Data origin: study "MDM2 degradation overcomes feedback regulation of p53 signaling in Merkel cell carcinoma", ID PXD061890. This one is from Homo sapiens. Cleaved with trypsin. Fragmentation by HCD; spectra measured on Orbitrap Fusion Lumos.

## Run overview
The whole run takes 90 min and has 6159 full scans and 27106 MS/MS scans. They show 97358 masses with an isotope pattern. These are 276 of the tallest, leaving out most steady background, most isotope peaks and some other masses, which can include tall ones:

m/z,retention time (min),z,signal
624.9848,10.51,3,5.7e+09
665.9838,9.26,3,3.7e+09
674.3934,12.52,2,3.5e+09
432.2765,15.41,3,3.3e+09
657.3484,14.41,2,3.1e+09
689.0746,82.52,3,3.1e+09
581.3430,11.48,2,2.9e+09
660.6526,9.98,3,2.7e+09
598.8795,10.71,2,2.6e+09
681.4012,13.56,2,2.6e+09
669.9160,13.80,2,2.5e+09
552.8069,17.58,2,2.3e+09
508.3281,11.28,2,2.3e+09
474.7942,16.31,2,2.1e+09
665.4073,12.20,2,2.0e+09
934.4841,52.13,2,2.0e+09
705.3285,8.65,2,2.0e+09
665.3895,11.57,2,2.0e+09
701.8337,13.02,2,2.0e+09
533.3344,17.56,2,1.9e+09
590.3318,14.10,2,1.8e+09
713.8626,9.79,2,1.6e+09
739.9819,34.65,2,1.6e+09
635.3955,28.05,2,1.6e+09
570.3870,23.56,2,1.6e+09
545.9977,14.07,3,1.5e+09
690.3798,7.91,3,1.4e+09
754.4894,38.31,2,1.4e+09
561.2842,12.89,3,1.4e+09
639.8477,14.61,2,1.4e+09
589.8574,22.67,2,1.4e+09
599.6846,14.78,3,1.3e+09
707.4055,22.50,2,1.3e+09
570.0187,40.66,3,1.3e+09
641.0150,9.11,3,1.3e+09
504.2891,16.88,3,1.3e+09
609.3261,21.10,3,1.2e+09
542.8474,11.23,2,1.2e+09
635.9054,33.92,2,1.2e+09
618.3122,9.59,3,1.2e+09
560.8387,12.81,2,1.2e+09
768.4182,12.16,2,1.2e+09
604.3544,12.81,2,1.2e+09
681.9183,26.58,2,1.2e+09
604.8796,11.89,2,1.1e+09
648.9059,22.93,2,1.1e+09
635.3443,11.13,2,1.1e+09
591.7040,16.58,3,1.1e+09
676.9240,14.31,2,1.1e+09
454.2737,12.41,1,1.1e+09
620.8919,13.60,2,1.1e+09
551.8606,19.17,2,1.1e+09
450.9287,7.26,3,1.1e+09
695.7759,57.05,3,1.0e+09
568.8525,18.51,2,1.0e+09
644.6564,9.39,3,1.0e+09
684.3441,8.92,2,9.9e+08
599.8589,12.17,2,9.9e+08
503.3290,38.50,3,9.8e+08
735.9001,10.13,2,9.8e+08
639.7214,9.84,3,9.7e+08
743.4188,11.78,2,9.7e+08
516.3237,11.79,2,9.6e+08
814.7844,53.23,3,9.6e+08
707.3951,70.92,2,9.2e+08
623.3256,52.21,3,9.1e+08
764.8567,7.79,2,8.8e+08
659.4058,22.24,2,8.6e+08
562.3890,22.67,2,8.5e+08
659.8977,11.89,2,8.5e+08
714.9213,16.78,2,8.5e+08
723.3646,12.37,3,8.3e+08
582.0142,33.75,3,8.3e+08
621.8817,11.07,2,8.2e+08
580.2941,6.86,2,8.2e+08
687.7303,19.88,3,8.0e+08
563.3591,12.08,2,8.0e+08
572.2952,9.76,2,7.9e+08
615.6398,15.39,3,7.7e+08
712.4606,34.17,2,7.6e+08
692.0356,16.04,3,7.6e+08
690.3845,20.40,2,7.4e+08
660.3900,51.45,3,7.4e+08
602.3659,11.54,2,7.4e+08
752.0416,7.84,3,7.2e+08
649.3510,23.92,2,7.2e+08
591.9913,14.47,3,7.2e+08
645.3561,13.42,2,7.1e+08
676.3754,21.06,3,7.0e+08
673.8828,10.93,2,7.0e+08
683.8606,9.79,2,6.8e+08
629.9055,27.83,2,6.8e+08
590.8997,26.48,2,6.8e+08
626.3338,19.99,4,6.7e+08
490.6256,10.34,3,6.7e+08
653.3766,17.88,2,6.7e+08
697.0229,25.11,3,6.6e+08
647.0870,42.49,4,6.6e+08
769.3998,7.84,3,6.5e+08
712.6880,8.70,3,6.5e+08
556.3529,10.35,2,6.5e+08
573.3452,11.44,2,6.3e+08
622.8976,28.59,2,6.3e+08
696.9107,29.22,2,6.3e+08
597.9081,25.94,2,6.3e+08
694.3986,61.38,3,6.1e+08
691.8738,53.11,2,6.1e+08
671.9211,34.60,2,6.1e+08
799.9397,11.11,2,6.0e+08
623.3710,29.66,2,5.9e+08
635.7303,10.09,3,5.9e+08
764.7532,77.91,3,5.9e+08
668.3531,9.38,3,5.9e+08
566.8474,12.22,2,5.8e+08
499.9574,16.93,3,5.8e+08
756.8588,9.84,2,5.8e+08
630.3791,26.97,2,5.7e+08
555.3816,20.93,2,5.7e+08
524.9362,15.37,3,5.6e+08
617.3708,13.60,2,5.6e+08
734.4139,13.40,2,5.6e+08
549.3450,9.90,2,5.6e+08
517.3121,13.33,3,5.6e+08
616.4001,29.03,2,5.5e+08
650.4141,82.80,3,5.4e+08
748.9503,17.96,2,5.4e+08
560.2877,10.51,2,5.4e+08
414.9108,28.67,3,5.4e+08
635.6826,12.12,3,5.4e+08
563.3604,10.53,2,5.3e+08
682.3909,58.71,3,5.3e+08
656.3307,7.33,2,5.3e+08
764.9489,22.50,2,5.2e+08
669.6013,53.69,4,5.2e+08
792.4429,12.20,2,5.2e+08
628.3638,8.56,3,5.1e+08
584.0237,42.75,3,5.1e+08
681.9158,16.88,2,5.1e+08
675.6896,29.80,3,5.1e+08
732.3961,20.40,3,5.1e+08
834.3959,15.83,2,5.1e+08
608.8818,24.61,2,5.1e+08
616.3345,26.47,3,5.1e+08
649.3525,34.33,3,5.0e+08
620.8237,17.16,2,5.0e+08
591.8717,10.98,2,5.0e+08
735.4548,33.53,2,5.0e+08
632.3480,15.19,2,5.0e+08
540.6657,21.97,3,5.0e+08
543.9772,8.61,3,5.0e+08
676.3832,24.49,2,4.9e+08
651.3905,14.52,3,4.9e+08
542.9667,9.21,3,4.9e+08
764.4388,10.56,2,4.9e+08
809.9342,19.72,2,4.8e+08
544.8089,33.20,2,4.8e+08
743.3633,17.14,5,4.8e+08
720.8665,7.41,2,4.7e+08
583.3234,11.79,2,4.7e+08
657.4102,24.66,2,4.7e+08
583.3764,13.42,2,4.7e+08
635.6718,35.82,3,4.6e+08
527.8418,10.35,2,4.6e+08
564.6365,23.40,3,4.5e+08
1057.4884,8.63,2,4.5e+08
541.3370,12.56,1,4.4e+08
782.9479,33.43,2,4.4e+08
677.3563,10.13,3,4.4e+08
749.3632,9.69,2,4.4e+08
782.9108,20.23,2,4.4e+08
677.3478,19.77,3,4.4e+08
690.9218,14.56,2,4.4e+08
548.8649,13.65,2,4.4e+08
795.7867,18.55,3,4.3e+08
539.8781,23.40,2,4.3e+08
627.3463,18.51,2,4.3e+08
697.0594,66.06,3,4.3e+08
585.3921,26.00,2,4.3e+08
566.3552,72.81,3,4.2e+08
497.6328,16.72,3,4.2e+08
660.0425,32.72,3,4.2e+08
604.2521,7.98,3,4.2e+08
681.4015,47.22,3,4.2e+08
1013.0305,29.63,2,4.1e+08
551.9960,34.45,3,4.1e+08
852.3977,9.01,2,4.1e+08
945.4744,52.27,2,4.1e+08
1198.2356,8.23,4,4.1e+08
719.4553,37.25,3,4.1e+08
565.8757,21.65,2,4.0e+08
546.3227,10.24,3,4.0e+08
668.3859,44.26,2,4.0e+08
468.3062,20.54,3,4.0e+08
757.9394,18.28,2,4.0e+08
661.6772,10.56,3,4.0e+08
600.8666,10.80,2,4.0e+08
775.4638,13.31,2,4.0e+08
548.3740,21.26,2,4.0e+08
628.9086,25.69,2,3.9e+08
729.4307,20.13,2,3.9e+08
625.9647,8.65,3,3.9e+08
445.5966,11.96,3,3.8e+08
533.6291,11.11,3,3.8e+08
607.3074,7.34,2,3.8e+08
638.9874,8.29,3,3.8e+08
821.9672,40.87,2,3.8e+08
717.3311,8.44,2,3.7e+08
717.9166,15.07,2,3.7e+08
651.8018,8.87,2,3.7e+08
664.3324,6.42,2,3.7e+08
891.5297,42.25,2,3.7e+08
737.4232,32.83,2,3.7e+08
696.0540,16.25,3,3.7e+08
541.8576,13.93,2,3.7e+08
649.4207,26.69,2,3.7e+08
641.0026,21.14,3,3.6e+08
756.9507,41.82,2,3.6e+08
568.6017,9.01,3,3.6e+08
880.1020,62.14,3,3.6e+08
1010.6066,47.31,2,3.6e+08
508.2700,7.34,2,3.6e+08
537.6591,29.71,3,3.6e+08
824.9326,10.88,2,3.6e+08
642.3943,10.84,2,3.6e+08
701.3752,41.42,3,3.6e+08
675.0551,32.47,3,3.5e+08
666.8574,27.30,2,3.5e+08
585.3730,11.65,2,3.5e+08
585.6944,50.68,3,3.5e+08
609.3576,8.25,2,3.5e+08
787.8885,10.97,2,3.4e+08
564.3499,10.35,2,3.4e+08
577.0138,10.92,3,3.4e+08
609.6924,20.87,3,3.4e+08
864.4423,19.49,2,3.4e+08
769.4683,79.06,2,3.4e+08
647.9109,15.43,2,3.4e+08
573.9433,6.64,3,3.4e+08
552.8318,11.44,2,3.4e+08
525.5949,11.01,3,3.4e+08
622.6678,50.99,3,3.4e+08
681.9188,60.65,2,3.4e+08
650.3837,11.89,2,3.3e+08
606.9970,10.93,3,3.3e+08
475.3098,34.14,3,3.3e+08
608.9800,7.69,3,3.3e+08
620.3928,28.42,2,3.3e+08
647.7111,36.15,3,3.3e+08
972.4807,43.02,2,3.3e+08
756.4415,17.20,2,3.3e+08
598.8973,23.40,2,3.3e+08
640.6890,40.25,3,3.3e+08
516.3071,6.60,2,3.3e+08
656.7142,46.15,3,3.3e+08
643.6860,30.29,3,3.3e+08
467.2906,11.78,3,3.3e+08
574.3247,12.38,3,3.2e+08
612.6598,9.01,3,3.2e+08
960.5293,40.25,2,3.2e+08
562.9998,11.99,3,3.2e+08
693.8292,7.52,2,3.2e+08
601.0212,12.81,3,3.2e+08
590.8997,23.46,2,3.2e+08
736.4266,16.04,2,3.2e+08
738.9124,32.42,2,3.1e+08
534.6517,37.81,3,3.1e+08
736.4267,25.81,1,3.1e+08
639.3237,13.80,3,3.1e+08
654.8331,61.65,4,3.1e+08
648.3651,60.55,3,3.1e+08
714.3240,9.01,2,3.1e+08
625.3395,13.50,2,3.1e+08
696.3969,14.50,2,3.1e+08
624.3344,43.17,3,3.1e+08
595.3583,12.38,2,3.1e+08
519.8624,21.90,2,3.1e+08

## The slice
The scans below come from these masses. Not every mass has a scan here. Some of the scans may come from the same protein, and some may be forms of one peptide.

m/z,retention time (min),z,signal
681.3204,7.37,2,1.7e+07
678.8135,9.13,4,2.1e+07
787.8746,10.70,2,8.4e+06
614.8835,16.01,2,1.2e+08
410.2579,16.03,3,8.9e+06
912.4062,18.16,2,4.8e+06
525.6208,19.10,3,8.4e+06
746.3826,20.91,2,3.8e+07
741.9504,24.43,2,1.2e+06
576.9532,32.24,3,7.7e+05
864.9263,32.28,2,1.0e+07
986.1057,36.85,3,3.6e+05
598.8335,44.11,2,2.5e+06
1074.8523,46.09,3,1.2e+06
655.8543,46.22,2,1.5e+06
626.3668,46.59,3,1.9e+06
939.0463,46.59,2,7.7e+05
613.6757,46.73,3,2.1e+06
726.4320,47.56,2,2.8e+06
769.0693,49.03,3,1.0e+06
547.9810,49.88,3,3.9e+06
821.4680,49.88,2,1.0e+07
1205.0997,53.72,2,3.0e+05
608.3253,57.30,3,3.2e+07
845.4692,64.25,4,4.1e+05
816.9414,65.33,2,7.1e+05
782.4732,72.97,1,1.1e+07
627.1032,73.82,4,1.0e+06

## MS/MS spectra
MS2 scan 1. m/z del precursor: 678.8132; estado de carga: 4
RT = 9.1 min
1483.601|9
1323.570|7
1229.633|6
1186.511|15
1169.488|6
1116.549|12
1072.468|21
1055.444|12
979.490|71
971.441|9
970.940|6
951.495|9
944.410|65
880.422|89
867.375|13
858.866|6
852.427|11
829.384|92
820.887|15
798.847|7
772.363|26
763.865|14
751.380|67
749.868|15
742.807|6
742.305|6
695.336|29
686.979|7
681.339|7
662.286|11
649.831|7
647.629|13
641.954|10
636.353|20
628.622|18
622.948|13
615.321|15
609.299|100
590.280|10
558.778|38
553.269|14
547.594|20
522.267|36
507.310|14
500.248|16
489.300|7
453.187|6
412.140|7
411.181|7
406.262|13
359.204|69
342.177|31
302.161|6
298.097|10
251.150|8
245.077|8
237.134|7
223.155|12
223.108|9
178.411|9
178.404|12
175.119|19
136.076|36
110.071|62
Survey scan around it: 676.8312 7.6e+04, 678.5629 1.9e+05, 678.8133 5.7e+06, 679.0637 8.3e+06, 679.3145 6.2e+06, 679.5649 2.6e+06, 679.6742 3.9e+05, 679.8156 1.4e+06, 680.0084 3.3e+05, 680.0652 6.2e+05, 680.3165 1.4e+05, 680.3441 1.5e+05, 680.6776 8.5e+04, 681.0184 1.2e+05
Peak assignments: 175.119 y(1), 359.204 y(3), 522.267 y(4), 609.299 y(5), 772.363 y(6), 829.384 y(7), 944.410 y(8), 1072.468 y(9), 1186.511 y(10), 1323.570 y(11), 662.286 y(11) 2+, 1483.601 y(12), 742.305 y(12) 2+, 798.847 y(13) 2+, 867.375 y(14) 2+, 406.262 b(1), 507.310 b(2), 636.353 b(3), 751.380 b(4), 880.422 b(5), 979.490 b(6), 1116.549 b(7), 558.778 b(7) 2+, 1229.633 b(8), 615.321 b(8) 2+, 695.336 b(9) 2+, 763.865 b(10) 2+, 820.887 b(11) 2+, 547.594 b(11) 3+, 590.280 b(12) 3+, 628.622 b(13) 3+, 970.940 b(14) 2+, 647.629 b(14) 3+, 342.177 y(3)-NH3, 1055.444 y(9)-NH3, 1169.488 y(10)-NH3, 858.866 y(14)-NH3 2+, 489.300 b(2)-H2O, 852.427 a(5), 951.495 a(6), 223.155 HI-CO internal, 237.134 VH internal, 245.077 ED internal, 251.150 HI internal, 298.097 C[Carbamidomethyl]H internal, 411.181 HIC[Carbamidomethyl] internal, 412.140 C[Carbamidomethyl]HN internal, 110.071 Imm-H, 136.076 Imm-Y, 742.807 y(12) 2+ M+1, 971.441 b(14) 2+ M+1
Best hit: [TMTpro]-TTEDEVHIC[Carbamidomethyl]HNQDGYSYPSR, 99%
From: Low-density lipoprotein receptor (LDLR, P01130)

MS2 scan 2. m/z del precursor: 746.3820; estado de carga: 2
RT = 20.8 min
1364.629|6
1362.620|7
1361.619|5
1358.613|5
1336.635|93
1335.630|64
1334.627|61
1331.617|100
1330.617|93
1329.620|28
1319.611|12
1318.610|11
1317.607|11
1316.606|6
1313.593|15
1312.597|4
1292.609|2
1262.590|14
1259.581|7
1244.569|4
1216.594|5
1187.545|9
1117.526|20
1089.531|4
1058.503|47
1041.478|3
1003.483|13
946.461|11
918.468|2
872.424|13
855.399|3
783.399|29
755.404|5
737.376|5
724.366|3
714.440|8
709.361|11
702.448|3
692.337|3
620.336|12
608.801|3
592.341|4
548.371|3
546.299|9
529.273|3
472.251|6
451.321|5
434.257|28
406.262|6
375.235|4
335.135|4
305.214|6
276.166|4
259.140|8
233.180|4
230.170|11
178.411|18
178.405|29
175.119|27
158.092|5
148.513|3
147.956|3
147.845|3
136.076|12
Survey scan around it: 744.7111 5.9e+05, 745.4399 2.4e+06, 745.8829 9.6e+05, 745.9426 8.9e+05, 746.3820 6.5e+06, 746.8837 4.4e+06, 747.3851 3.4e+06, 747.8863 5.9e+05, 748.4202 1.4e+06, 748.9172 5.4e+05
Peak assignments: 175.119 y(1), 276.166 y(2), 375.235 y(3), 546.299 y(5), 709.361 y(6), 872.424 y(7), 1058.503 y(8), 434.257 b(1), 620.336 b(2), 783.399 b(3), 946.461 b(4), 1003.483 b(5), 1117.526 b(6), 1216.594 b(7), 158.092 y(1)-NH3, 259.140 y(2)-NH3, 472.251 y(4)-NH3, 529.273 y(5)-NH3, 692.337 y(6)-NH3, 855.399 y(7)-NH3, 1041.478 y(8)-NH3, 406.262 a(1), 592.341 a(2), 755.404 a(3), 918.468 a(4), 1089.531 a(6), 737.376 precursor-H2O 2+, 335.135 YGN internal, 136.076 Imm-Y, 305.214 intact tag
Best hit: [TMTpro]-EWYYGNVTR, 99%
From: Cytoplasmic protein NCK2 (NCK2, O43639)

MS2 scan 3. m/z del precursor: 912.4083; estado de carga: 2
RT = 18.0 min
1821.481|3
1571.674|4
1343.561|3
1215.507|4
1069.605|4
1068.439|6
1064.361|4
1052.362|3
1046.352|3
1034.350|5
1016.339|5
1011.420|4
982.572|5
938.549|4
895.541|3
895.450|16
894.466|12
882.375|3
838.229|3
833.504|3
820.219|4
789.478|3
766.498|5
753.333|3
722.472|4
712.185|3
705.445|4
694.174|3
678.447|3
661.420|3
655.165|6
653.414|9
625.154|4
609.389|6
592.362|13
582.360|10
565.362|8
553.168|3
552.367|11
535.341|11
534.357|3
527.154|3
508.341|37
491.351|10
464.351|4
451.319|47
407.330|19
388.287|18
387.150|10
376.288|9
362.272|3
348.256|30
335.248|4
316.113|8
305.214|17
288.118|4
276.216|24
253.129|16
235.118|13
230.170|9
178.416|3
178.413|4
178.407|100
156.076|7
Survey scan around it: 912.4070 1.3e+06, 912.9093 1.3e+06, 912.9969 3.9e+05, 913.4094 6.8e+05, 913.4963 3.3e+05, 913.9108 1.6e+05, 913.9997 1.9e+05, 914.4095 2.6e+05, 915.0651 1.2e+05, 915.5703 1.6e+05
Peak assignments: 156.076 y(1), 253.129 y(2), 753.333 b(3), 882.375 b(4), 1011.420 b(5), 1068.439 b(6), 1215.507 b(7), 1343.561 b(8), 1571.674 b(10), 235.118 y(2)-H2O, 305.214 intact tag
Best hit: [TMTpro]-C[Carbamidomethyl]QC[Carbamidomethyl]EEGFQLDPH, 85%
From: Low-density lipoprotein receptor (LDLR, P01130)

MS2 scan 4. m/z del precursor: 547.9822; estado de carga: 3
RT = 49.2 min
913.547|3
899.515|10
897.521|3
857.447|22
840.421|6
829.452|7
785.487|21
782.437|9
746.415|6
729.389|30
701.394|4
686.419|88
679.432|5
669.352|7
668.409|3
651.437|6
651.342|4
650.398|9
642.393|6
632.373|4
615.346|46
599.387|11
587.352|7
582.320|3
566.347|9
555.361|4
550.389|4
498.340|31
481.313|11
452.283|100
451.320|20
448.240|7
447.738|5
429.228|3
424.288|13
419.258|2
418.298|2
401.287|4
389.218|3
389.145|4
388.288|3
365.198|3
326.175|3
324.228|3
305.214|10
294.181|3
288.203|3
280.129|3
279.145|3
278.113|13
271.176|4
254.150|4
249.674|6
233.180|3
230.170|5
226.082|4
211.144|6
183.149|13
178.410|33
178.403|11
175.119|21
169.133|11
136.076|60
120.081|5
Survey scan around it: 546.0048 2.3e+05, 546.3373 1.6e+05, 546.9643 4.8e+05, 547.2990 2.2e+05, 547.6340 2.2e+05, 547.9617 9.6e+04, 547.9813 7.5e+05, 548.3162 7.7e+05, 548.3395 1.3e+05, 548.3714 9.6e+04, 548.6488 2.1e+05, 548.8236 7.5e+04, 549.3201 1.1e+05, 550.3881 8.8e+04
Peak assignments: 175.119 y(1), 288.203 y(2), 401.287 y(3), 498.340 y(4), 249.674 y(4) 2+, 599.387 y(5), 686.419 y(6), 785.487 y(7), 913.547 y(8), 452.283 b(1), 615.346 b(2), 729.389 b(3), 857.447 b(4), 271.176 y(2)-NH3, 481.313 y(4)-NH3, 668.409 y(6)-H2O, 840.421 b(4)-NH3, 424.288 a(1), 587.352 a(2), 701.394 a(3), 829.452 a(4), 183.149 PL-CO internal, 211.144 PL internal, 278.113 YN internal, 324.228 PLL internal, 120.081 Imm-F, 136.076 Imm-Y, 305.214 intact tag
Best hit: [TMTpro]-FYNQVSTPLLR, 99%
From: Inter-alpha-trypsin inhibitor heavy chain H2 (ITIH2, P19823)

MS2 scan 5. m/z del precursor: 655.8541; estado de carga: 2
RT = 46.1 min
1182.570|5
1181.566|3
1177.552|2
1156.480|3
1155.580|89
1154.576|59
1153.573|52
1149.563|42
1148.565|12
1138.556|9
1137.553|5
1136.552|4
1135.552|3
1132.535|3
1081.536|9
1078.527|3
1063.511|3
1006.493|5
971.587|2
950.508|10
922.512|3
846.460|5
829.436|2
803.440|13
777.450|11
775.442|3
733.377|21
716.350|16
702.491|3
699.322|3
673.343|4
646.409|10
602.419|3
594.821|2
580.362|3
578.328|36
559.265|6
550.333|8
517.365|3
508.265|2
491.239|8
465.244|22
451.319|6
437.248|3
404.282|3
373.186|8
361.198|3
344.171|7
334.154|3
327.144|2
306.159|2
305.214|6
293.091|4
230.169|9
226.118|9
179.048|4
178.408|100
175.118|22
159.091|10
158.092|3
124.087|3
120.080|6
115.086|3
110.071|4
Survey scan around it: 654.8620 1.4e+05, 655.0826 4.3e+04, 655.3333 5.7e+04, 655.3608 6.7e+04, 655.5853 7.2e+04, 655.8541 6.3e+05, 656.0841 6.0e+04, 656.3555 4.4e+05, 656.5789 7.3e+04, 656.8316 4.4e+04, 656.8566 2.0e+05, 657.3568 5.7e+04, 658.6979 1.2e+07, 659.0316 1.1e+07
Peak assignments: 175.118 y(1), 361.198 y(2), 508.265 y(3), 733.377 y(5), 846.460 y(6), 465.244 b(1), 578.328 b(2), 803.440 b(4), 950.508 b(5), 158.092 y(1)-NH3, 344.171 y(2)-NH3, 491.239 y(3)-NH3, 716.350 y(5)-NH3, 829.436 y(6)-NH3, 437.248 a(1), 550.333 a(2), 775.442 a(4), 922.512 a(5), 373.186 PQF internal, 559.265 PQFW internal, 120.080 Imm-F, 159.091 Imm-W, 305.214 intact tag
Best hit: [TMTpro]-C[Carbamidomethyl]IPQFWR, 99%
From: Low-density lipoprotein receptor (LDLR, P01130)

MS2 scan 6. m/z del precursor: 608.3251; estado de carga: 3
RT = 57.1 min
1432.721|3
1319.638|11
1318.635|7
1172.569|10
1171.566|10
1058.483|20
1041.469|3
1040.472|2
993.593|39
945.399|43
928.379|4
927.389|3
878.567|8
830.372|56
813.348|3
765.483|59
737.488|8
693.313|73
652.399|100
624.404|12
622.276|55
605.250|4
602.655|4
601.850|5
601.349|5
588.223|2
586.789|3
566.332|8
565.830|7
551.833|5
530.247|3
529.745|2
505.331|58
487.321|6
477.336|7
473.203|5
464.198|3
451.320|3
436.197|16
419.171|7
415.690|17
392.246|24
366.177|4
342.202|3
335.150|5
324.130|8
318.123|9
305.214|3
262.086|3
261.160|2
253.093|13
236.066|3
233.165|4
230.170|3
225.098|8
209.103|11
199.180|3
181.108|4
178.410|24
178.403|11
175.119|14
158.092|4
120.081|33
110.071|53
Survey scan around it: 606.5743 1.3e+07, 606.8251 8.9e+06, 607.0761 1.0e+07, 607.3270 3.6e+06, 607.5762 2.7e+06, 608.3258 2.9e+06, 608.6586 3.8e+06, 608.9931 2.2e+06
Peak assignments: 175.119 y(1), 335.150 y(2), 436.197 y(3), 622.276 y(4), 693.313 y(5), 830.372 y(6), 415.690 y(6) 2+, 945.399 y(7), 473.203 y(7) 2+, 1058.483 y(8), 529.745 y(8) 2+, 1171.566 y(9), 1318.635 y(10), 392.246 b(1), 505.331 b(2), 652.399 b(3), 765.483 b(4), 878.567 b(5), 993.593 b(6), 565.830 b(7) 2+, 601.349 b(8) 2+, 158.092 y(1)-NH3, 318.123 y(2)-NH3, 419.171 y(3)-NH3, 605.250 y(4)-NH3, 813.348 y(6)-NH3, 927.389 y(7)-H2O, 928.379 y(7)-NH3, 464.198 y(7)-H2O 2+, 1040.472 y(8)-H2O, 487.321 b(2)-H2O, 477.336 a(2), 624.404 a(3), 737.488 a(4), 602.655 precursor-NH3 3+, 181.108 HA-CO internal, 209.103 HA internal, 225.098 DH-CO internal, 233.165 IF-CO internal, 253.093 DH internal, 261.160 IF internal, 262.086 TC[Carbamidomethyl] internal, 324.130 DHA internal, 342.202 LID internal, 366.177 IDH internal, 110.071 Imm-H, 120.081 Imm-F, 305.214 intact tag, 530.247 y(8) 2+ M+1, 566.332 b(7) 2+ M+1, 601.850 b(8) 2+ M+1, 1172.569 y(9) M+1, 1319.638 y(10) M+1
Best hit: [TMTpro]-SIFLIDHAWTC[Carbamidomethyl]R, 99%
From: Tubulin--tyrosine ligase-like protein 12 (TTLL12, Q14166)

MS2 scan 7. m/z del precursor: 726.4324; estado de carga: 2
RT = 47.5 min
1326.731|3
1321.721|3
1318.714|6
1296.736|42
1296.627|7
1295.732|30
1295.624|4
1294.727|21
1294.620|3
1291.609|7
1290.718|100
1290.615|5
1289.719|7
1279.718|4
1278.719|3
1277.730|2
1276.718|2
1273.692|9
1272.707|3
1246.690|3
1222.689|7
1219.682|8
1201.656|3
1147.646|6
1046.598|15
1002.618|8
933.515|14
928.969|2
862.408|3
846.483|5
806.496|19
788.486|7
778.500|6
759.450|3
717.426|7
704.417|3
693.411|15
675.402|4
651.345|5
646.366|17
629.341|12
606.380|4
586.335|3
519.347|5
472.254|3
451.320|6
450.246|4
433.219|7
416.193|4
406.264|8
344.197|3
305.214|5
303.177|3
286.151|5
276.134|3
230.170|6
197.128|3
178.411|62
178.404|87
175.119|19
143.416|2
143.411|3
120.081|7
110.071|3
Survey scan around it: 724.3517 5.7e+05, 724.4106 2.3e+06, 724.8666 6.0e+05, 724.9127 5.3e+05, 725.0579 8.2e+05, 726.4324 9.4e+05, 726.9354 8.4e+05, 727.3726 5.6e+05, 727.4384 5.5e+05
Peak assignments: 175.119 y(1), 303.177 y(2), 450.246 y(3), 646.366 y(5), 759.450 y(6), 846.483 y(7), 933.515 y(8), 1046.598 y(9), 406.264 b(1), 519.347 b(2), 606.380 b(3), 693.411 b(4), 806.496 b(5), 1002.618 b(7), 1277.730 b(9), 286.151 y(2)-NH3, 433.219 y(3)-NH3, 629.341 y(5)-NH3, 675.402 b(4)-H2O, 788.486 b(5)-H2O, 778.500 a(5), 717.426 precursor-H2O 2+, 344.197 PVF internal, 472.254 PVFQ internal, 120.081 Imm-F, 305.214 intact tag
Best hit: [TMTpro]-TLSSIPVFQR, 99%
From: Neutral alpha-glucosidase AB (GANAB, Q14697)

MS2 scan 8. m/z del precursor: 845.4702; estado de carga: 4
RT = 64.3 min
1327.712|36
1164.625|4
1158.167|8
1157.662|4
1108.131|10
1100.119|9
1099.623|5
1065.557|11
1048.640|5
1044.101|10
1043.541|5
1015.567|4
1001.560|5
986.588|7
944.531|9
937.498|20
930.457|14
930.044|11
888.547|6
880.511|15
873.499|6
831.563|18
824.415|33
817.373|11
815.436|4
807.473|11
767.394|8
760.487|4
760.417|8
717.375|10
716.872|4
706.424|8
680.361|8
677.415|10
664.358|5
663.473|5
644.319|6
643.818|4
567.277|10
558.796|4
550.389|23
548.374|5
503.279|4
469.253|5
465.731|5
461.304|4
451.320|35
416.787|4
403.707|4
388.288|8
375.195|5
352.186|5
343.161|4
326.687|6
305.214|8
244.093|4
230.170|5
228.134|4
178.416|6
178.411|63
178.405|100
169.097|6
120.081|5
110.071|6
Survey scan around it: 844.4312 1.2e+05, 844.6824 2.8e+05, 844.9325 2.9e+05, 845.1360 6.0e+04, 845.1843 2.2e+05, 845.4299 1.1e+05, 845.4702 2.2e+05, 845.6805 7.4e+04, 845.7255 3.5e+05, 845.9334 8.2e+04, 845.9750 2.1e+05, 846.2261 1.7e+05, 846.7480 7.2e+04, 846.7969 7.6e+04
Peak assignments: 706.424 y(6), 807.473 y(7), 944.531 y(8), 1015.567 y(9), 1327.712 y(12), 664.358 y(12) 2+, 880.511 y(13) 2+, 930.044 y(14) 2+, 986.588 y(15) 2+, 1044.101 y(16) 2+, 1108.131 y(17) 2+, 1157.662 y(18) 2+, 567.277 b(2), 680.361 b(3), 767.394 b(4), 824.415 b(5), 937.498 b(6), 1065.557 b(7), 1164.625 b(8), 1099.623 y(17)-NH3 2+, 503.279 b(2)-CH4SO, 760.417 b(5)-CH4SO, 873.499 b(6)-CH4SO, 1001.560 b(7)-CH4SO, 343.161 VQD internal, 760.487 DIVK[TMTpro] internal, 110.071 Imm-H, 120.081 Imm-F, 305.214 intact tag, 1100.119 y(17)-NH3 2+ M+1, 1158.167 y(18) 2+ M+1
Best hit: [TMTpro]-M[Oxidation]DISGLQVQDIVK[TMTpro]PNTAHTFIITGR, 99%
From: FYVE, RhoGEF and PH domain-containing protein 3 (FGD3, Q5JSP0)

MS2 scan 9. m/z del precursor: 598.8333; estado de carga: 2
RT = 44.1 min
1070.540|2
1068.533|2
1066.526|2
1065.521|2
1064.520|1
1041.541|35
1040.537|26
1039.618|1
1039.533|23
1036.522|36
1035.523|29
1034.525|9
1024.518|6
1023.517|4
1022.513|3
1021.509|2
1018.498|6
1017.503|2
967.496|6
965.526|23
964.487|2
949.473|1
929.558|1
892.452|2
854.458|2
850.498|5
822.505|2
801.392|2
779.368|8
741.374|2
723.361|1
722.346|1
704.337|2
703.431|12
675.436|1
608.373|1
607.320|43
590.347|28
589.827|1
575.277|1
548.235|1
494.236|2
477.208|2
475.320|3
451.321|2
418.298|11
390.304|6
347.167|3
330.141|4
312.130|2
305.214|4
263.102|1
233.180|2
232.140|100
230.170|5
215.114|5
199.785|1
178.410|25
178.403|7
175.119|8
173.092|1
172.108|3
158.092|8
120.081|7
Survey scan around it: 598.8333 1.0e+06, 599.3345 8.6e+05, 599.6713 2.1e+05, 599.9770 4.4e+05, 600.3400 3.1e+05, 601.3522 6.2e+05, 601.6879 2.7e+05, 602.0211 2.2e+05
Peak assignments: 175.119 y(1), 232.140 y(2), 347.167 y(3), 494.236 y(4), 607.320 y(5), 722.346 y(6), 779.368 y(7), 418.298 b(1), 475.320 b(2), 590.347 b(3), 703.431 b(4), 850.498 b(5), 965.526 b(6), 158.092 y(1)-NH3, 215.114 y(2)-NH3, 330.141 y(3)-NH3, 477.208 y(4)-NH3, 704.337 y(6)-H2O, 390.304 a(1), 675.436 a(4), 822.505 a(5), 589.827 precursor-H2O 2+, 263.102 FN[Deamidated] internal, 120.081 Imm-F, 305.214 intact tag
Best hit: [TMTpro]-IGDLFN[Deamidated]GR, 99%
From: SRSF protein kinase 1 (SRPK1, Q96SB4) (or a close relative)

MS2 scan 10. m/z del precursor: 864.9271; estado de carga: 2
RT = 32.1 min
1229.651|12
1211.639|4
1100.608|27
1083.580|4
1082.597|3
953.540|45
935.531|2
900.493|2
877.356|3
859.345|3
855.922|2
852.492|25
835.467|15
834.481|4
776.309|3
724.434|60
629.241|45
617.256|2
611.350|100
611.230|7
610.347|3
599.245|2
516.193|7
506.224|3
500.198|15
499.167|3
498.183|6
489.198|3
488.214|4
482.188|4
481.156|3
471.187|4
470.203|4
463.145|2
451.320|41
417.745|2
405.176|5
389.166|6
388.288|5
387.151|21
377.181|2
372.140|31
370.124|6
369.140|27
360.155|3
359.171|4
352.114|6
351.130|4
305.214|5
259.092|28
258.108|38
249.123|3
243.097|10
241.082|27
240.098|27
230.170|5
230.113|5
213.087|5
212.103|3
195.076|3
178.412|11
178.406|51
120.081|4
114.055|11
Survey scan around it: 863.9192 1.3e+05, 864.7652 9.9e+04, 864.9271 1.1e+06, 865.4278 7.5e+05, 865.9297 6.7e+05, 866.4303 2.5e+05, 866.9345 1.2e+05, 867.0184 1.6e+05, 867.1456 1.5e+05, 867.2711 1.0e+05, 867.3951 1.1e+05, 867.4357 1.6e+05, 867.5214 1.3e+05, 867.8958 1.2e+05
Peak assignments: 451.320 y(1), 611.350 y(2), 724.434 y(3), 852.492 y(4), 953.540 y(5), 1100.608 y(6), 1229.651 y(7), 114.055 b(1), 243.097 b(2), 372.140 b(3), 500.198 b(4), 629.241 b(5), 776.309 b(6), 877.356 b(7), 834.481 y(4)-H2O, 835.467 y(4)-NH3, 935.531 y(5)-H2O, 1082.597 y(6)-H2O, 1083.580 y(6)-NH3, 1211.639 y(7)-H2O, 482.188 b(4)-H2O, 611.230 b(5)-H2O, 859.345 b(7)-H2O, 855.922 precursor-H2O 2+, 212.103 TQ-H2O internal, 230.113 TQ internal, 240.098 EQ-H2O internal, 241.082 EE-H2O internal, 249.123 FT internal, 258.108 EQ internal, 259.092 EE internal, 359.171 FTQ-H2O internal, 369.140 EEQ-H2O internal, 377.181 FTQ internal, 387.151 EEQ internal, 405.176 QEF internal, 506.224 QEFT internal, 516.193 EEQE internal, 120.081 Imm-F, 305.214 intact tag
Best hit: [Acetyl]-AEEQEFTQLC[Carbamidomethyl]K[TMTpro], 99%
From: Kelch-like protein 22 (KLHL22, Q53GT1)

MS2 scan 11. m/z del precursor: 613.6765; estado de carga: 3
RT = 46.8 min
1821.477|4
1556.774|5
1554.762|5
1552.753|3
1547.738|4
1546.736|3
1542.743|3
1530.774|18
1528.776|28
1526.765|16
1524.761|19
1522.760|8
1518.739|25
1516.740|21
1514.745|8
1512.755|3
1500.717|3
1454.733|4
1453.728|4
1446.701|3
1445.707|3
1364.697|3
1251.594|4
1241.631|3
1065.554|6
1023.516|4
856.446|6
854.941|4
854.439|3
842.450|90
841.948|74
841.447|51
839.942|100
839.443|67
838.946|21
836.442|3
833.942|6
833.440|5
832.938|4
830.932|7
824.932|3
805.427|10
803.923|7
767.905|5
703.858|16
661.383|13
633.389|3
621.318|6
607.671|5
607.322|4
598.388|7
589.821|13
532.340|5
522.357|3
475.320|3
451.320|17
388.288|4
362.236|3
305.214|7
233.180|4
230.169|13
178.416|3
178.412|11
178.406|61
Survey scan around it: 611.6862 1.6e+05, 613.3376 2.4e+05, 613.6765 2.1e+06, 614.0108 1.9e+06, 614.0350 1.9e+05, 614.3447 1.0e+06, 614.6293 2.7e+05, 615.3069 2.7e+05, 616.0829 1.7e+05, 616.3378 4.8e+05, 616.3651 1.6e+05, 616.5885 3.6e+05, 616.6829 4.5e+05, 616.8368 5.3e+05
Peak assignments: 451.320 y(1), 598.388 y(2), 836.442 y(4), 1065.554 y(7), 589.821 y(8) 2+, 1364.697 y(10), 362.236 b(1), 475.320 b(2), 532.340 b(3), 661.383 b(4), 1241.631 b(10), 633.389 a(4), 607.671 precursor-H2O 3+, 305.214 intact tag
Best hit: [TMTpro]-GLGEISAASEFK[TMTpro] plus a sodium ion in place of a proton (+21.982 Da), site not determined, 40%
From: Neural cell adhesion molecule 1 (NCAM1, P13591), if the peptide is right

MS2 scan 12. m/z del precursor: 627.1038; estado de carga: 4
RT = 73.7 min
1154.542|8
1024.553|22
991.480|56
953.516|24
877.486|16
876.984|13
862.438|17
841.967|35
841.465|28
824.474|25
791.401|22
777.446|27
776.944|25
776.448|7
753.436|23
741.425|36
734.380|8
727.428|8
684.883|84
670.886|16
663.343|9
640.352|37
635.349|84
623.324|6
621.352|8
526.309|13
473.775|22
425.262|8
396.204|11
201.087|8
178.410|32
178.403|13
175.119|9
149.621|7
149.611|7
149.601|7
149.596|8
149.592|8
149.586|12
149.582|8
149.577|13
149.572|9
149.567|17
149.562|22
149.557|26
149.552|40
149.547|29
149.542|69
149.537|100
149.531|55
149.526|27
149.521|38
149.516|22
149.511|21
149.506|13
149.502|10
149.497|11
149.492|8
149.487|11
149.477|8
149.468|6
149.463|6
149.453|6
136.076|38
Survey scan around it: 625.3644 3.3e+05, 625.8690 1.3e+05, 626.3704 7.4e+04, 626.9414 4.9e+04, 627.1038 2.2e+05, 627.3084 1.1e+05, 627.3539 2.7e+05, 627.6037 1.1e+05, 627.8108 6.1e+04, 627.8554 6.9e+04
Peak assignments: 175.119 y(1), 425.262 y(3), 526.309 y(4), 640.352 y(5), 753.436 y(6), 824.474 y(7), 953.516 y(8), 1024.553 y(9), 473.775 b(6) 2+, 635.349 b(9) 2+, 684.883 b(10) 2+, 741.425 b(11) 2+, 776.944 b(12) 2+, 841.465 b(13) 2+, 876.984 b(14) 2+, 623.324 y(5)-NH3, 777.446 b(12) 2+ M+1, 841.967 b(13) 2+ M+1, 877.486 b(14) 2+ M+1
Best hit: [TMTpro]-SGRPPFPPEVLAEALNTHLR, 99%
From: tRNA pseudouridine synthase-like 1 (PUSL1, Q8N0Z8)

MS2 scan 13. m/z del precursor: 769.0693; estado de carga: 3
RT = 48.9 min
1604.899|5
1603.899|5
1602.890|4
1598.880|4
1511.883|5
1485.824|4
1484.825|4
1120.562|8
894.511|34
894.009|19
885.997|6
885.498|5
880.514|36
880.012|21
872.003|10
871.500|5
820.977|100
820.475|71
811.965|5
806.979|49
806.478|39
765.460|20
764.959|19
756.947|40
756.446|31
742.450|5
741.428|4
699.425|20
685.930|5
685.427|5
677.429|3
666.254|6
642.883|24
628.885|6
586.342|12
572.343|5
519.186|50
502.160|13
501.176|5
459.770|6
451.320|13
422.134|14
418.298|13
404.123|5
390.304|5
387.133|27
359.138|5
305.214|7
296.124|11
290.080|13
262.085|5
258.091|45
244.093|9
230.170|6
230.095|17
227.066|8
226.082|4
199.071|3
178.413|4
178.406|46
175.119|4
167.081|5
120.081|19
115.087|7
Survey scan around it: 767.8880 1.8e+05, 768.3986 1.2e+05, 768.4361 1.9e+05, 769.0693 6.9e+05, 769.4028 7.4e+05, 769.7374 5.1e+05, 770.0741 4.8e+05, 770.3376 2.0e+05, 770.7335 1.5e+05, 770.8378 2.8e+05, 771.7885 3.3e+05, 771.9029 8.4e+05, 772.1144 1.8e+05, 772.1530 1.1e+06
Peak assignments: 422.134 y(3), 519.186 y(4), 666.254 y(5), 418.298 b(1), 459.770 b(5) 2+, 586.342 b(8) 2+, 642.883 b(9) 2+, 699.425 b(10) 2+, 1511.883 b(11), 756.446 b(11) 2+, 820.475 b(12) 2+, 894.009 b(13) 2+, 244.093 y(2)-H2O, 404.123 y(3)-H2O, 501.176 y(4)-H2O, 502.160 y(4)-NH3, 811.965 b(12)-NH3 2+, 885.498 b(13)-NH3 2+, 390.304 a(1), 387.133 PC[Carbamidomethyl]E internal, 120.081 Imm-F, 305.214 intact tag, 756.947 b(11) 2+ M+1, 820.977 b(12) 2+ M+1, 885.997 b(13)-NH3 2+ M+1, 894.511 b(13) 2+ M+1
Best hit: [TMTpro]-LSQERPGVLLNQFPC[Carbamidomethyl]EN, 99%
From: Tubulin--tyrosine ligase-like protein 12 (TTLL12, Q14166)

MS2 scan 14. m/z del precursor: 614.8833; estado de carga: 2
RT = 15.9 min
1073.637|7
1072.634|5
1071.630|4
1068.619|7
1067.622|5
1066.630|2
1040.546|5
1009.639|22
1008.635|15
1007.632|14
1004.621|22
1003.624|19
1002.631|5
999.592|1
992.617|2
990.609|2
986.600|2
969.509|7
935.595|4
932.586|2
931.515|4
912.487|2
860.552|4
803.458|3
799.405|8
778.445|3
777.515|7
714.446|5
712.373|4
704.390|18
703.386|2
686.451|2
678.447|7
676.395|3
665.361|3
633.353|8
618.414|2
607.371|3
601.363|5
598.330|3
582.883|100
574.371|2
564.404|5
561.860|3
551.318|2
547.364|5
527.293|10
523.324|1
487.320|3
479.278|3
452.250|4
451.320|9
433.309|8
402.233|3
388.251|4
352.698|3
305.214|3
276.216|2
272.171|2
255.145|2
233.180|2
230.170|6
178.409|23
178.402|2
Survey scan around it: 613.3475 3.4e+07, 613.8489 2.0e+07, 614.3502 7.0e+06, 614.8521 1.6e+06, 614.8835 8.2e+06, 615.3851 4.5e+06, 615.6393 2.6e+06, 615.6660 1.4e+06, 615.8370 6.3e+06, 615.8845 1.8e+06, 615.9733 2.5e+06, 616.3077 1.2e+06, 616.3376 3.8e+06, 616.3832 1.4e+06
Peak assignments: 272.171 y(2), 618.414 b(3), 860.552 b(5), 255.145 y(2)-NH3, 487.320 b(2)-H2O, 305.214 intact tag
Best hit: [TMTpro]-SLLLEPPR, 90%
From: Kelch-like protein 22 (KLHL22, Q53GT1)

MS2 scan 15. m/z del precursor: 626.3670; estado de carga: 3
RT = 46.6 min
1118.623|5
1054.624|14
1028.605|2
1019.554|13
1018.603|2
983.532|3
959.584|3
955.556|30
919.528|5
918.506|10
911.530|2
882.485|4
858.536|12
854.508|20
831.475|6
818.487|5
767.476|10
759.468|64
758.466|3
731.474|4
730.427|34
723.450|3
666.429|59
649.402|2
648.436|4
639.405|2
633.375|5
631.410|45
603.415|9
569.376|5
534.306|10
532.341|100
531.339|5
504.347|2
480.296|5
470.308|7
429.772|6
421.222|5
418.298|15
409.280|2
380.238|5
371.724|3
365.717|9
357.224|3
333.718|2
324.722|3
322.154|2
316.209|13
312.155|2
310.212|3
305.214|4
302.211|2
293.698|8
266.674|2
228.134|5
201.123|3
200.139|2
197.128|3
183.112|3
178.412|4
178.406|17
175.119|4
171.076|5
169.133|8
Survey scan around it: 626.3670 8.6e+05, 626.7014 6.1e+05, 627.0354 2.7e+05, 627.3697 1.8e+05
Peak assignments: 175.119 y(1), 322.154 y(2), 421.222 y(3), 534.306 y(4), 633.375 y(5), 730.427 y(6), 365.717 y(6) 2+, 831.475 y(7), 918.506 y(8), 1019.554 y(9), 1118.623 y(10), 418.298 b(1), 532.341 b(2), 631.410 b(3), 759.468 b(4), 858.536 b(5), 959.584 b(6), 357.224 y(3)-CH4SO, 470.308 y(4)-CH4SO, 569.376 y(5)-CH4SO, 666.429 y(6)-CH4SO, 333.718 y(6)-CH4SO 2+, 767.476 y(7)-CH4SO, 854.508 y(8)-CH4SO, 955.556 y(9)-CH4SO, 1054.624 y(10)-CH4SO, 1028.605 b(7)-H2O, 504.347 a(2), 603.415 a(3), 731.474 a(4), 169.133 PV-CO internal, 183.112 VT-H2O internal, 197.128 PV internal, 200.139 VQ-CO internal, 201.123 VT internal, 228.134 VQ internal, 310.212 PVI internal, 409.280 PVIV internal, 305.214 intact tag
Best hit: [TMTpro]-LNVQVTSTPVIVM[Oxidation]R, 99%
From: PAS domain-containing serine/threonine-protein kinase (PASK, Q96RG2)

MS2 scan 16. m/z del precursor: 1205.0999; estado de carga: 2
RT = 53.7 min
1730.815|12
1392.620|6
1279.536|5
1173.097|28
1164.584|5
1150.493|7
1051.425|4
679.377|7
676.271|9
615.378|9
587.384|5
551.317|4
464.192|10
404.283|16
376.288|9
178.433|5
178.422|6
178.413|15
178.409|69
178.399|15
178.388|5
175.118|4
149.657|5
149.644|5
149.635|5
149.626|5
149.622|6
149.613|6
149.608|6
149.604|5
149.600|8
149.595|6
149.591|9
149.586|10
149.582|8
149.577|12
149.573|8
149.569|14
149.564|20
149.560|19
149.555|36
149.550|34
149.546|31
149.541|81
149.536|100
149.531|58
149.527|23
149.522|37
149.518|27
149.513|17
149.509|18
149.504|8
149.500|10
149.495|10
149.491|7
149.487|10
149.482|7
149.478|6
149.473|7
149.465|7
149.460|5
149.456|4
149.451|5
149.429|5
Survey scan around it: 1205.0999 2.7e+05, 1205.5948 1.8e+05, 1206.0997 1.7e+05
Peak assignments: 175.118 y(1), 464.192 y(3), 676.271 y(5), 1051.425 y(8), 1150.493 y(9), 1279.536 y(10), 1392.620 y(11), 1730.815 y(14), 404.283 b(1), 551.317 b(2), 679.377 b(3), 615.378 b(3)-CH4SO, 376.288 a(1), 1173.097 precursor-CH4SO 2+
Best hit: [TMTpro]-VM[Oxidation]QPQILEVNFNPDC[Carbamidomethyl]ER, 90%
From: Tubulin--tyrosine ligase-like protein 12 (TTLL12, Q14166)

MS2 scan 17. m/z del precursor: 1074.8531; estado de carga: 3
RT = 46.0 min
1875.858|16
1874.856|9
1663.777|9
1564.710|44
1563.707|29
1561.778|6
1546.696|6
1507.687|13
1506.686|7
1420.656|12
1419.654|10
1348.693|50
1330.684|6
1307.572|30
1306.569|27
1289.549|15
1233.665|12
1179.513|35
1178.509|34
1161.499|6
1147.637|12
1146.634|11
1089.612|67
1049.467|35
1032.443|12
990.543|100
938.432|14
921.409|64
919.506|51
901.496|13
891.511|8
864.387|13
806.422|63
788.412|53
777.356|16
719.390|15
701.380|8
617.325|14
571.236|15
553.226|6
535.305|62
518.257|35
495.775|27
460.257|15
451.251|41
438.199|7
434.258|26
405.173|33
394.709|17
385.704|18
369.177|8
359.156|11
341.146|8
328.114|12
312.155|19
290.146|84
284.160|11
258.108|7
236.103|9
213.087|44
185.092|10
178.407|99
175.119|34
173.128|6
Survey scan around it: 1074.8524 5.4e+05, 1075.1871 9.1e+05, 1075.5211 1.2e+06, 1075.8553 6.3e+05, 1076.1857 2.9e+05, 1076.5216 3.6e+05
Peak assignments: 175.119 y(1), 290.146 y(2), 405.173 y(3), 518.257 y(4), 617.325 y(5), 777.356 y(6), 864.387 y(7), 921.409 y(8), 1049.467 y(9), 1178.509 y(10), 1306.569 y(11), 1419.654 y(12), 1506.686 y(13), 1563.707 y(14), 1874.856 y(17), 434.258 b(1), 535.305 b(2), 719.390 b(4), 806.422 b(5), 919.506 b(6), 990.543 b(7), 1089.612 b(8), 1146.634 b(9), 1233.665 b(10), 1348.693 b(11), 1032.443 y(9)-NH3, 1289.549 y(11)-NH3, 701.380 b(4)-H2O, 788.412 b(5)-H2O, 901.496 b(6)-H2O, 1330.684 b(11)-H2O, 891.511 a(6), 185.092 PS internal, 213.087 DP internal, 258.108 QE internal, 312.155 PDV internal, 328.114 DPD internal, 359.156 VGSD internal, 369.177 PDVG internal, 1147.637 b(9) M+1, 1179.513 y(10) M+1, 1307.572 y(11) M+1, 1420.656 y(12) M+1, 1564.710 y(14) M+1, 1875.858 y(17) M+1
Best hit: [TMTpro]-ETPSSLAVGSDPDVGSLQEQGSC[Carbamidomethyl]VLDDR, 99%
From: PAS domain-containing serine/threonine-protein kinase (PASK, Q96RG2)

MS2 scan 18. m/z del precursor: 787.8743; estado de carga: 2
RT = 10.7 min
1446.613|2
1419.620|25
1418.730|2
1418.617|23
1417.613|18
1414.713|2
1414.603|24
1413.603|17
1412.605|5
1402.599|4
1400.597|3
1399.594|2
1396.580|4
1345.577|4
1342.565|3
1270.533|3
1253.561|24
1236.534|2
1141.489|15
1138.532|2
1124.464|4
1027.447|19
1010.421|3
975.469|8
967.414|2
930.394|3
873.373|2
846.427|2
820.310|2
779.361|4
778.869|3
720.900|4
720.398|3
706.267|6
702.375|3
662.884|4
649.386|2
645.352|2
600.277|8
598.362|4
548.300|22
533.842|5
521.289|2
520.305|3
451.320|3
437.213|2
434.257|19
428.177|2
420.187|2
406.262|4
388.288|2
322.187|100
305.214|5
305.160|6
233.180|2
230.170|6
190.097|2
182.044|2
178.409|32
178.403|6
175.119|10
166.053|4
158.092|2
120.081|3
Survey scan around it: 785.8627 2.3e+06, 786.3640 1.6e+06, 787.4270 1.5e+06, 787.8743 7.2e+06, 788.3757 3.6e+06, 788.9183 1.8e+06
Peak assignments: 175.119 y(1), 322.187 y(2), 437.213 y(3), 600.277 y(4), 873.373 y(7), 930.394 y(8), 1027.447 y(9), 1141.489 y(10), 434.257 b(1), 548.300 b(2), 645.352 b(3), 702.375 b(4), 846.427 b(6), 975.469 b(7), 1138.532 b(8), 1253.561 b(9), 158.092 y(1)-NH3, 305.160 y(2)-NH3, 420.187 y(3)-NH3, 1010.421 y(9)-NH3, 1124.464 y(10)-NH3, 1236.534 b(9)-NH3, 406.262 a(1), 520.305 a(2), 778.869 precursor-H2O 2+, 779.361 precursor-NH3 2+, 428.177 PGSGE internal, 120.081 Imm-F, 305.214 intact tag
Best hit: [TMTpro]-ENPGSGEYDFR, 99%
From: Mitochondrial import inner membrane translocase subunit Tim21 (TIMM21, Q9BVV7)

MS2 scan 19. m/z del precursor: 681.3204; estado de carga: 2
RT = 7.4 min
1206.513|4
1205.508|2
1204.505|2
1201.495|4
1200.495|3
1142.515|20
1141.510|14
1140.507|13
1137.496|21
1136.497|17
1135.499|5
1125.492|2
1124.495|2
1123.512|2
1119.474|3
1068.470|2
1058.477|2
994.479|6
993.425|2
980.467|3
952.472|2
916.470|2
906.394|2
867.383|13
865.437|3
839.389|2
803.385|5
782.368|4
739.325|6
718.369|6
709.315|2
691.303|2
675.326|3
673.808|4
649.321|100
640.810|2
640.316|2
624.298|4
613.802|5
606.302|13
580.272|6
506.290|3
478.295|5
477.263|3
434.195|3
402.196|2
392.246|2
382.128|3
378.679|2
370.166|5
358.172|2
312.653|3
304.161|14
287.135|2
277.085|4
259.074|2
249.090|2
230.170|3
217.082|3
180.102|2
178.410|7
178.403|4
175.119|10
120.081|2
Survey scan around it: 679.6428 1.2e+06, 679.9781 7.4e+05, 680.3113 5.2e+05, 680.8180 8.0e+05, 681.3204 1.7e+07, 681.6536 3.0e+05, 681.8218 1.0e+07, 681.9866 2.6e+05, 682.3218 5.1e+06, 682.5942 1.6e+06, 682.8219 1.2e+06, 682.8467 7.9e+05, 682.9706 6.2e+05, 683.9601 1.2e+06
Peak assignments: 175.119 y(1), 304.161 y(2), 580.272 y(4), 709.315 y(5), 392.246 b(1), 506.290 b(2), 782.368 b(4), 1058.477 b(6), 287.135 y(2)-NH3, 691.303 y(5)-H2O, 906.394 y(7)-CH4SO, 718.369 b(4)-CH4SO, 865.437 b(5)-CH4SO, 994.479 b(6)-CH4SO, 478.295 a(2), 649.321 precursor-CH4SO 2+, 120.081 Imm-F
Best hit: [TMTpro]-SNM[Oxidation]EFEER, 90%
From: High mobility group protein 20A (HMG20A, Q9NP66)

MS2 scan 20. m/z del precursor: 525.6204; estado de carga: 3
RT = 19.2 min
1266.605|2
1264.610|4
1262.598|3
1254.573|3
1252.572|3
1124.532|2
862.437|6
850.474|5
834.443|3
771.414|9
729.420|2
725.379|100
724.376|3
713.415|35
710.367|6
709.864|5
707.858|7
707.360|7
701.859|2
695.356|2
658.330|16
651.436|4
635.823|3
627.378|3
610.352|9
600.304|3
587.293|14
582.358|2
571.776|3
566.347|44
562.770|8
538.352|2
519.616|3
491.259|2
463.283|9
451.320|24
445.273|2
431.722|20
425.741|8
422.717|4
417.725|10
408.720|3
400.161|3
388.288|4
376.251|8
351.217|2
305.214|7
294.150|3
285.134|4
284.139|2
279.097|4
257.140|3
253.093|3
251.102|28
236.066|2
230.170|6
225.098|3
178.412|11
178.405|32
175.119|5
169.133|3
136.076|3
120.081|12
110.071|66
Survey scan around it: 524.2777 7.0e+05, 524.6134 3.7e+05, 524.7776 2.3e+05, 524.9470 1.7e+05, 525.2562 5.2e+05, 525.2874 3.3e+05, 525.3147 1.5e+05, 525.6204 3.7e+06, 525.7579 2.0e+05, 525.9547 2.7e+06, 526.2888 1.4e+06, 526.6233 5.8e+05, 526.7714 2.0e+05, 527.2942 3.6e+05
Peak assignments: 451.320 y(1), 850.474 y(5), 425.741 y(5) 2+, 600.304 y(8) 2+, 376.251 b(1), 610.352 b(3), 725.379 b(4), 1124.532 b(8), 707.360 b(4)-H2O, 582.358 a(3), 519.616 precursor-H2O 3+, 400.161 PAAC[Carbamidomethyl] internal, 120.081 Imm-F, 305.214 intact tag
Best hit: [TMTpro]-AFSDPAAC[Carbamidomethyl]K[TMTpro], 75%
From: Zinc finger and BTB domain-containing protein 17 (ZBTB17, Q13105), if the peptide is right

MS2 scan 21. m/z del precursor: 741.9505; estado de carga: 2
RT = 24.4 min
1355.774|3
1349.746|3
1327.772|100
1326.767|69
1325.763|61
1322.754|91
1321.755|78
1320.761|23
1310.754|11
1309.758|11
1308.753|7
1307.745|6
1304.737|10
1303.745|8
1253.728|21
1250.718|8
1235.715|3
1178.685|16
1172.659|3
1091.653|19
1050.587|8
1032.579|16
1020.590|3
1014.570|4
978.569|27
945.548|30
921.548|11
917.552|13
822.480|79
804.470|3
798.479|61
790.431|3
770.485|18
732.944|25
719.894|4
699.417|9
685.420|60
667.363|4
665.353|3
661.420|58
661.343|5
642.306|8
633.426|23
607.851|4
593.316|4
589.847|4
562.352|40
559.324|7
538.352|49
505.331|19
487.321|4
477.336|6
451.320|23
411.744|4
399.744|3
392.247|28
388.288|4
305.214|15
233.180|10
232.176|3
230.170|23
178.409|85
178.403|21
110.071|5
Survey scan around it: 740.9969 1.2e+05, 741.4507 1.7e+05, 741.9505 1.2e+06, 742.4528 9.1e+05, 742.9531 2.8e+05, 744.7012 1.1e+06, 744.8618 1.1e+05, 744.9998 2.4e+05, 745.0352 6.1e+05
Peak assignments: 451.320 y(1), 538.352 y(2), 685.420 y(3), 822.480 y(4), 411.744 y(4) 2+, 921.548 y(5), 978.569 y(6), 1091.653 y(7), 392.247 b(1), 505.331 b(2), 562.352 b(3), 661.420 b(4), 798.479 b(5), 399.744 b(5) 2+, 945.548 b(6), 1032.579 b(7), 804.470 y(4)-H2O, 487.321 b(2)-H2O, 1014.570 b(7)-H2O, 477.336 a(2), 633.426 a(4), 770.485 a(5), 917.552 a(6), 732.944 precursor-H2O 2+, 110.071 Imm-H, 305.214 intact tag
Best hit: [TMTpro]-SLGVHFSK[TMTpro], 99%
From: Arf-GAP with coiled-coil, ANK repeat and PH domain-containing protein 2 (ACAP2, Q15057) (or a close relative)

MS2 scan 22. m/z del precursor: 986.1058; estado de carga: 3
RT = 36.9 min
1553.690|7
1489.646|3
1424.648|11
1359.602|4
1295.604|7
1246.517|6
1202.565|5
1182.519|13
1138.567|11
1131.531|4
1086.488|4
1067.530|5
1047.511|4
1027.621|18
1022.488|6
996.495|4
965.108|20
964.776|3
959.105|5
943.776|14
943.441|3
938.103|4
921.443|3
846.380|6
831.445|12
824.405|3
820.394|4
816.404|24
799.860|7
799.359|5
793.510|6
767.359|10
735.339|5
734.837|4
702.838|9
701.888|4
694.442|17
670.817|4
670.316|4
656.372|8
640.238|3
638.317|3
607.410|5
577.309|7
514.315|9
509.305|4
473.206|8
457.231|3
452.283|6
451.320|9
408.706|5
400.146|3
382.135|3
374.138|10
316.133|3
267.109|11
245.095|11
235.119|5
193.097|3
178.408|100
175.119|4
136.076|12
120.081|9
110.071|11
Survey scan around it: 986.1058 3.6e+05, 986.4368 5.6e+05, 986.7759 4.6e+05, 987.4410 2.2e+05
Peak assignments: 175.119 y(1), 1086.488 y(9), 1246.517 y(10), 1359.602 y(11), 452.283 b(1), 509.305 b(2), 656.372 b(3), 816.404 b(4), 1131.531 b(7), 1202.565 b(8), 670.316 b(9) 2+, 734.837 b(10) 2+, 799.359 b(11) 2+, 577.309 y(5)-CH4SO, 820.394 y(7)-CH4SO, 921.443 y(8)-CH4SO, 1022.488 y(9)-CH4SO, 1182.519 y(10)-CH4SO, 1295.604 y(11)-CH4SO, 1424.648 y(12)-CH4SO, 1553.690 y(13)-CH4SO, 996.495 b(6)-CH4SO, 1067.530 b(7)-CH4SO, 1138.567 b(8)-CH4SO, 964.776 precursor-CH4SO 3+, 316.133 PM[Oxidation]A internal, 110.071 Imm-H, 120.081 Imm-F, 136.076 Imm-Y, 670.817 b(9) 2+ M+1, 735.339 b(10) 2+ M+1, 799.860 b(11) 2+ M+1
Best hit: [TMTpro]-FGFC[Carbamidomethyl]PM[Oxidation]AAHEEIC[Carbamidomethyl]TTNEGVM[Oxidation]YR, 99%
From: Fibronectin (FN1, P02751)

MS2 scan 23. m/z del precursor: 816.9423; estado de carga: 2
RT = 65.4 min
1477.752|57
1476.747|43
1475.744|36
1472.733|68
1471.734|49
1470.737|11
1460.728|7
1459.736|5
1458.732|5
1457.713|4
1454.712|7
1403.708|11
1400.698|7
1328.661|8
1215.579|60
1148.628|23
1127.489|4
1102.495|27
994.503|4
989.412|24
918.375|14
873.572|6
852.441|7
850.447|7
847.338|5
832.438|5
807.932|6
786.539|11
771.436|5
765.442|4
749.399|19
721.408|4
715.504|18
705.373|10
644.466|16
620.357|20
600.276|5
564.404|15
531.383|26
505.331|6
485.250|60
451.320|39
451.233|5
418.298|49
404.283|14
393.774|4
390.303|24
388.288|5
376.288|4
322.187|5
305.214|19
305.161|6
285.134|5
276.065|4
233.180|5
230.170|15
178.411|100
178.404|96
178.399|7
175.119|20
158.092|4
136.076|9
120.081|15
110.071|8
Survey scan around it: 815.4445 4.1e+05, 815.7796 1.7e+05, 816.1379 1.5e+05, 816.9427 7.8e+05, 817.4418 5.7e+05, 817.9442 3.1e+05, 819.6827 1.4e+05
Peak assignments: 175.119 y(1), 322.187 y(2), 485.250 y(3), 600.276 y(4), 847.338 y(6), 918.375 y(7), 989.412 y(8), 1102.495 y(9), 1215.579 y(10), 418.298 b(1), 531.383 b(2), 644.466 b(3), 715.504 b(4), 786.539 b(5), 873.572 b(6), 1148.628 b(8), 158.092 y(1)-NH3, 305.161 y(2)-NH3, 390.303 a(1), 807.932 precursor-H2O 2+, 120.081 Imm-F, 136.076 Imm-Y, 305.214 intact tag
Best hit: [TMTpro]-ILLAASC[Carbamidomethyl]DYFR, 99%
From: Kelch-like protein 22 (KLHL22, Q53GT1)

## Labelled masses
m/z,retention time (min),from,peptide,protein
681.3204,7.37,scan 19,[TMTpro]-SNM[Oxidation]EFEER,HMG20A
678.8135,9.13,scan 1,[TMTpro]-TTEDEVHIC[Carbamidomethyl]HNQDGYSYPSR,LDLR
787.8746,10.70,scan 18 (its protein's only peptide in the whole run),[TMTpro]-ENPGSGEYDFR,TIMM21 (rests on one peptide)
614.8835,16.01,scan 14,[TMTpro]-SLLLEPPR,KLHL22
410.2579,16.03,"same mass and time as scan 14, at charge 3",[TMTpro]-SLLLEPPR,KLHL22
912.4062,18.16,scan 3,[TMTpro]-C[Carbamidomethyl]QC[Carbamidomethyl]EEGFQLDPH,LDLR
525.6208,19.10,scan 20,[TMTpro]-AFSDPAAC[Carbamidomethyl]K[TMTpro] (uncertain),"ZBTB17, if the peptide is right"
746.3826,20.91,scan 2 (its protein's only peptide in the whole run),[TMTpro]-EWYYGNVTR,NCK2 (rests on one peptide)
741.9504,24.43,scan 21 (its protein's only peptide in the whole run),[TMTpro]-SLGVHFSK[TMTpro],ACAP2 (or a close relative) (rests on one peptide)
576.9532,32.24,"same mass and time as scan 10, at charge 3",[Acetyl]-AEEQEFTQLC[Carbamidomethyl]K[TMTpro],KLHL22
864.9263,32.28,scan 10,[Acetyl]-AEEQEFTQLC[Carbamidomethyl]K[TMTpro],KLHL22
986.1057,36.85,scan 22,[TMTpro]-FGFC[Carbamidomethyl]PM[Oxidation]AAHEEIC[Carbamidomethyl]TTNEGVM[Oxidation]YR,FN1
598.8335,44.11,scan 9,[TMTpro]-IGDLFN[Deamidated]GR,SRPK1 (or a close relative)
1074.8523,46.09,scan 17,[TMTpro]-ETPSSLAVGSDPDVGSLQEQGSC[Carbamidomethyl]VLDDR,PASK
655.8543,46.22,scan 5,[TMTpro]-C[Carbamidomethyl]IPQFWR,LDLR
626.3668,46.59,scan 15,[TMTpro]-LNVQVTSTPVIVM[Oxidation]R,PASK
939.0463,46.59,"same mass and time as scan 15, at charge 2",[TMTpro]-LNVQVTSTPVIVM[Oxidation]R,PASK
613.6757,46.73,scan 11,[TMTpro]-GLGEISAASEFK[TMTpro] with a sodium ion in place of a proton (+21.982 Da); the site is not settled (only a guess),"NCAM1, if the peptide is right"
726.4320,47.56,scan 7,[TMTpro]-TLSSIPVFQR,GANAB
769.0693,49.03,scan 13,[TMTpro]-LSQERPGVLLNQFPC[Carbamidomethyl]EN,TTLL12
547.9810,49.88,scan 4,[TMTpro]-FYNQVSTPLLR,ITIH2
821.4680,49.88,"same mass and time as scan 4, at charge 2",[TMTpro]-FYNQVSTPLLR,ITIH2
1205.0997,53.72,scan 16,[TMTpro]-VM[Oxidation]QPQILEVNFNPDC[Carbamidomethyl]ER,TTLL12
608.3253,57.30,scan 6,[TMTpro]-SIFLIDHAWTC[Carbamidomethyl]R,TTLL12
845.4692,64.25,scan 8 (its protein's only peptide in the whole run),[TMTpro]-M[Oxidation]DISGLQVQDIVK[TMTpro]PNTAHTFIITGR,FGD3 (rests on one peptide)
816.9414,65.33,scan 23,[TMTpro]-ILLAASC[Carbamidomethyl]DYFR,KLHL22
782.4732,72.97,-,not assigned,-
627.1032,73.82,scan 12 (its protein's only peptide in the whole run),[TMTpro]-SGRPPFPPEVLAEALNTHLR,PUSL1 (rests on one peptide)

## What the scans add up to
- Scans 1, 3 and 5: 3 peptides of Low-density lipoprotein receptor (LDLR, P01130). These scans cover residues 82-88, 377-388 and 831-850 of its 860 residues.
- Scans 6, 13 and 16: 3 peptides of Tubulin--tyrosine ligase-like protein 12 (TTLL12, Q14166). These scans cover residues 116-127, 347-363 and 598-614 of its 644 residues.
- Scans 10, 14 and 23: 3 peptides of Kelch-like protein 22 (KLHL22, Q53GT1). These scans cover residues 2-12, 66-76 and 596-603 of its 634 residues.
- Scans 15 and 17: 2 peptides of PAS domain-containing serine/threonine-protein kinase (PASK, Q96RG2). These scans cover residues 768-795 and 867-880 of its 1323 residues.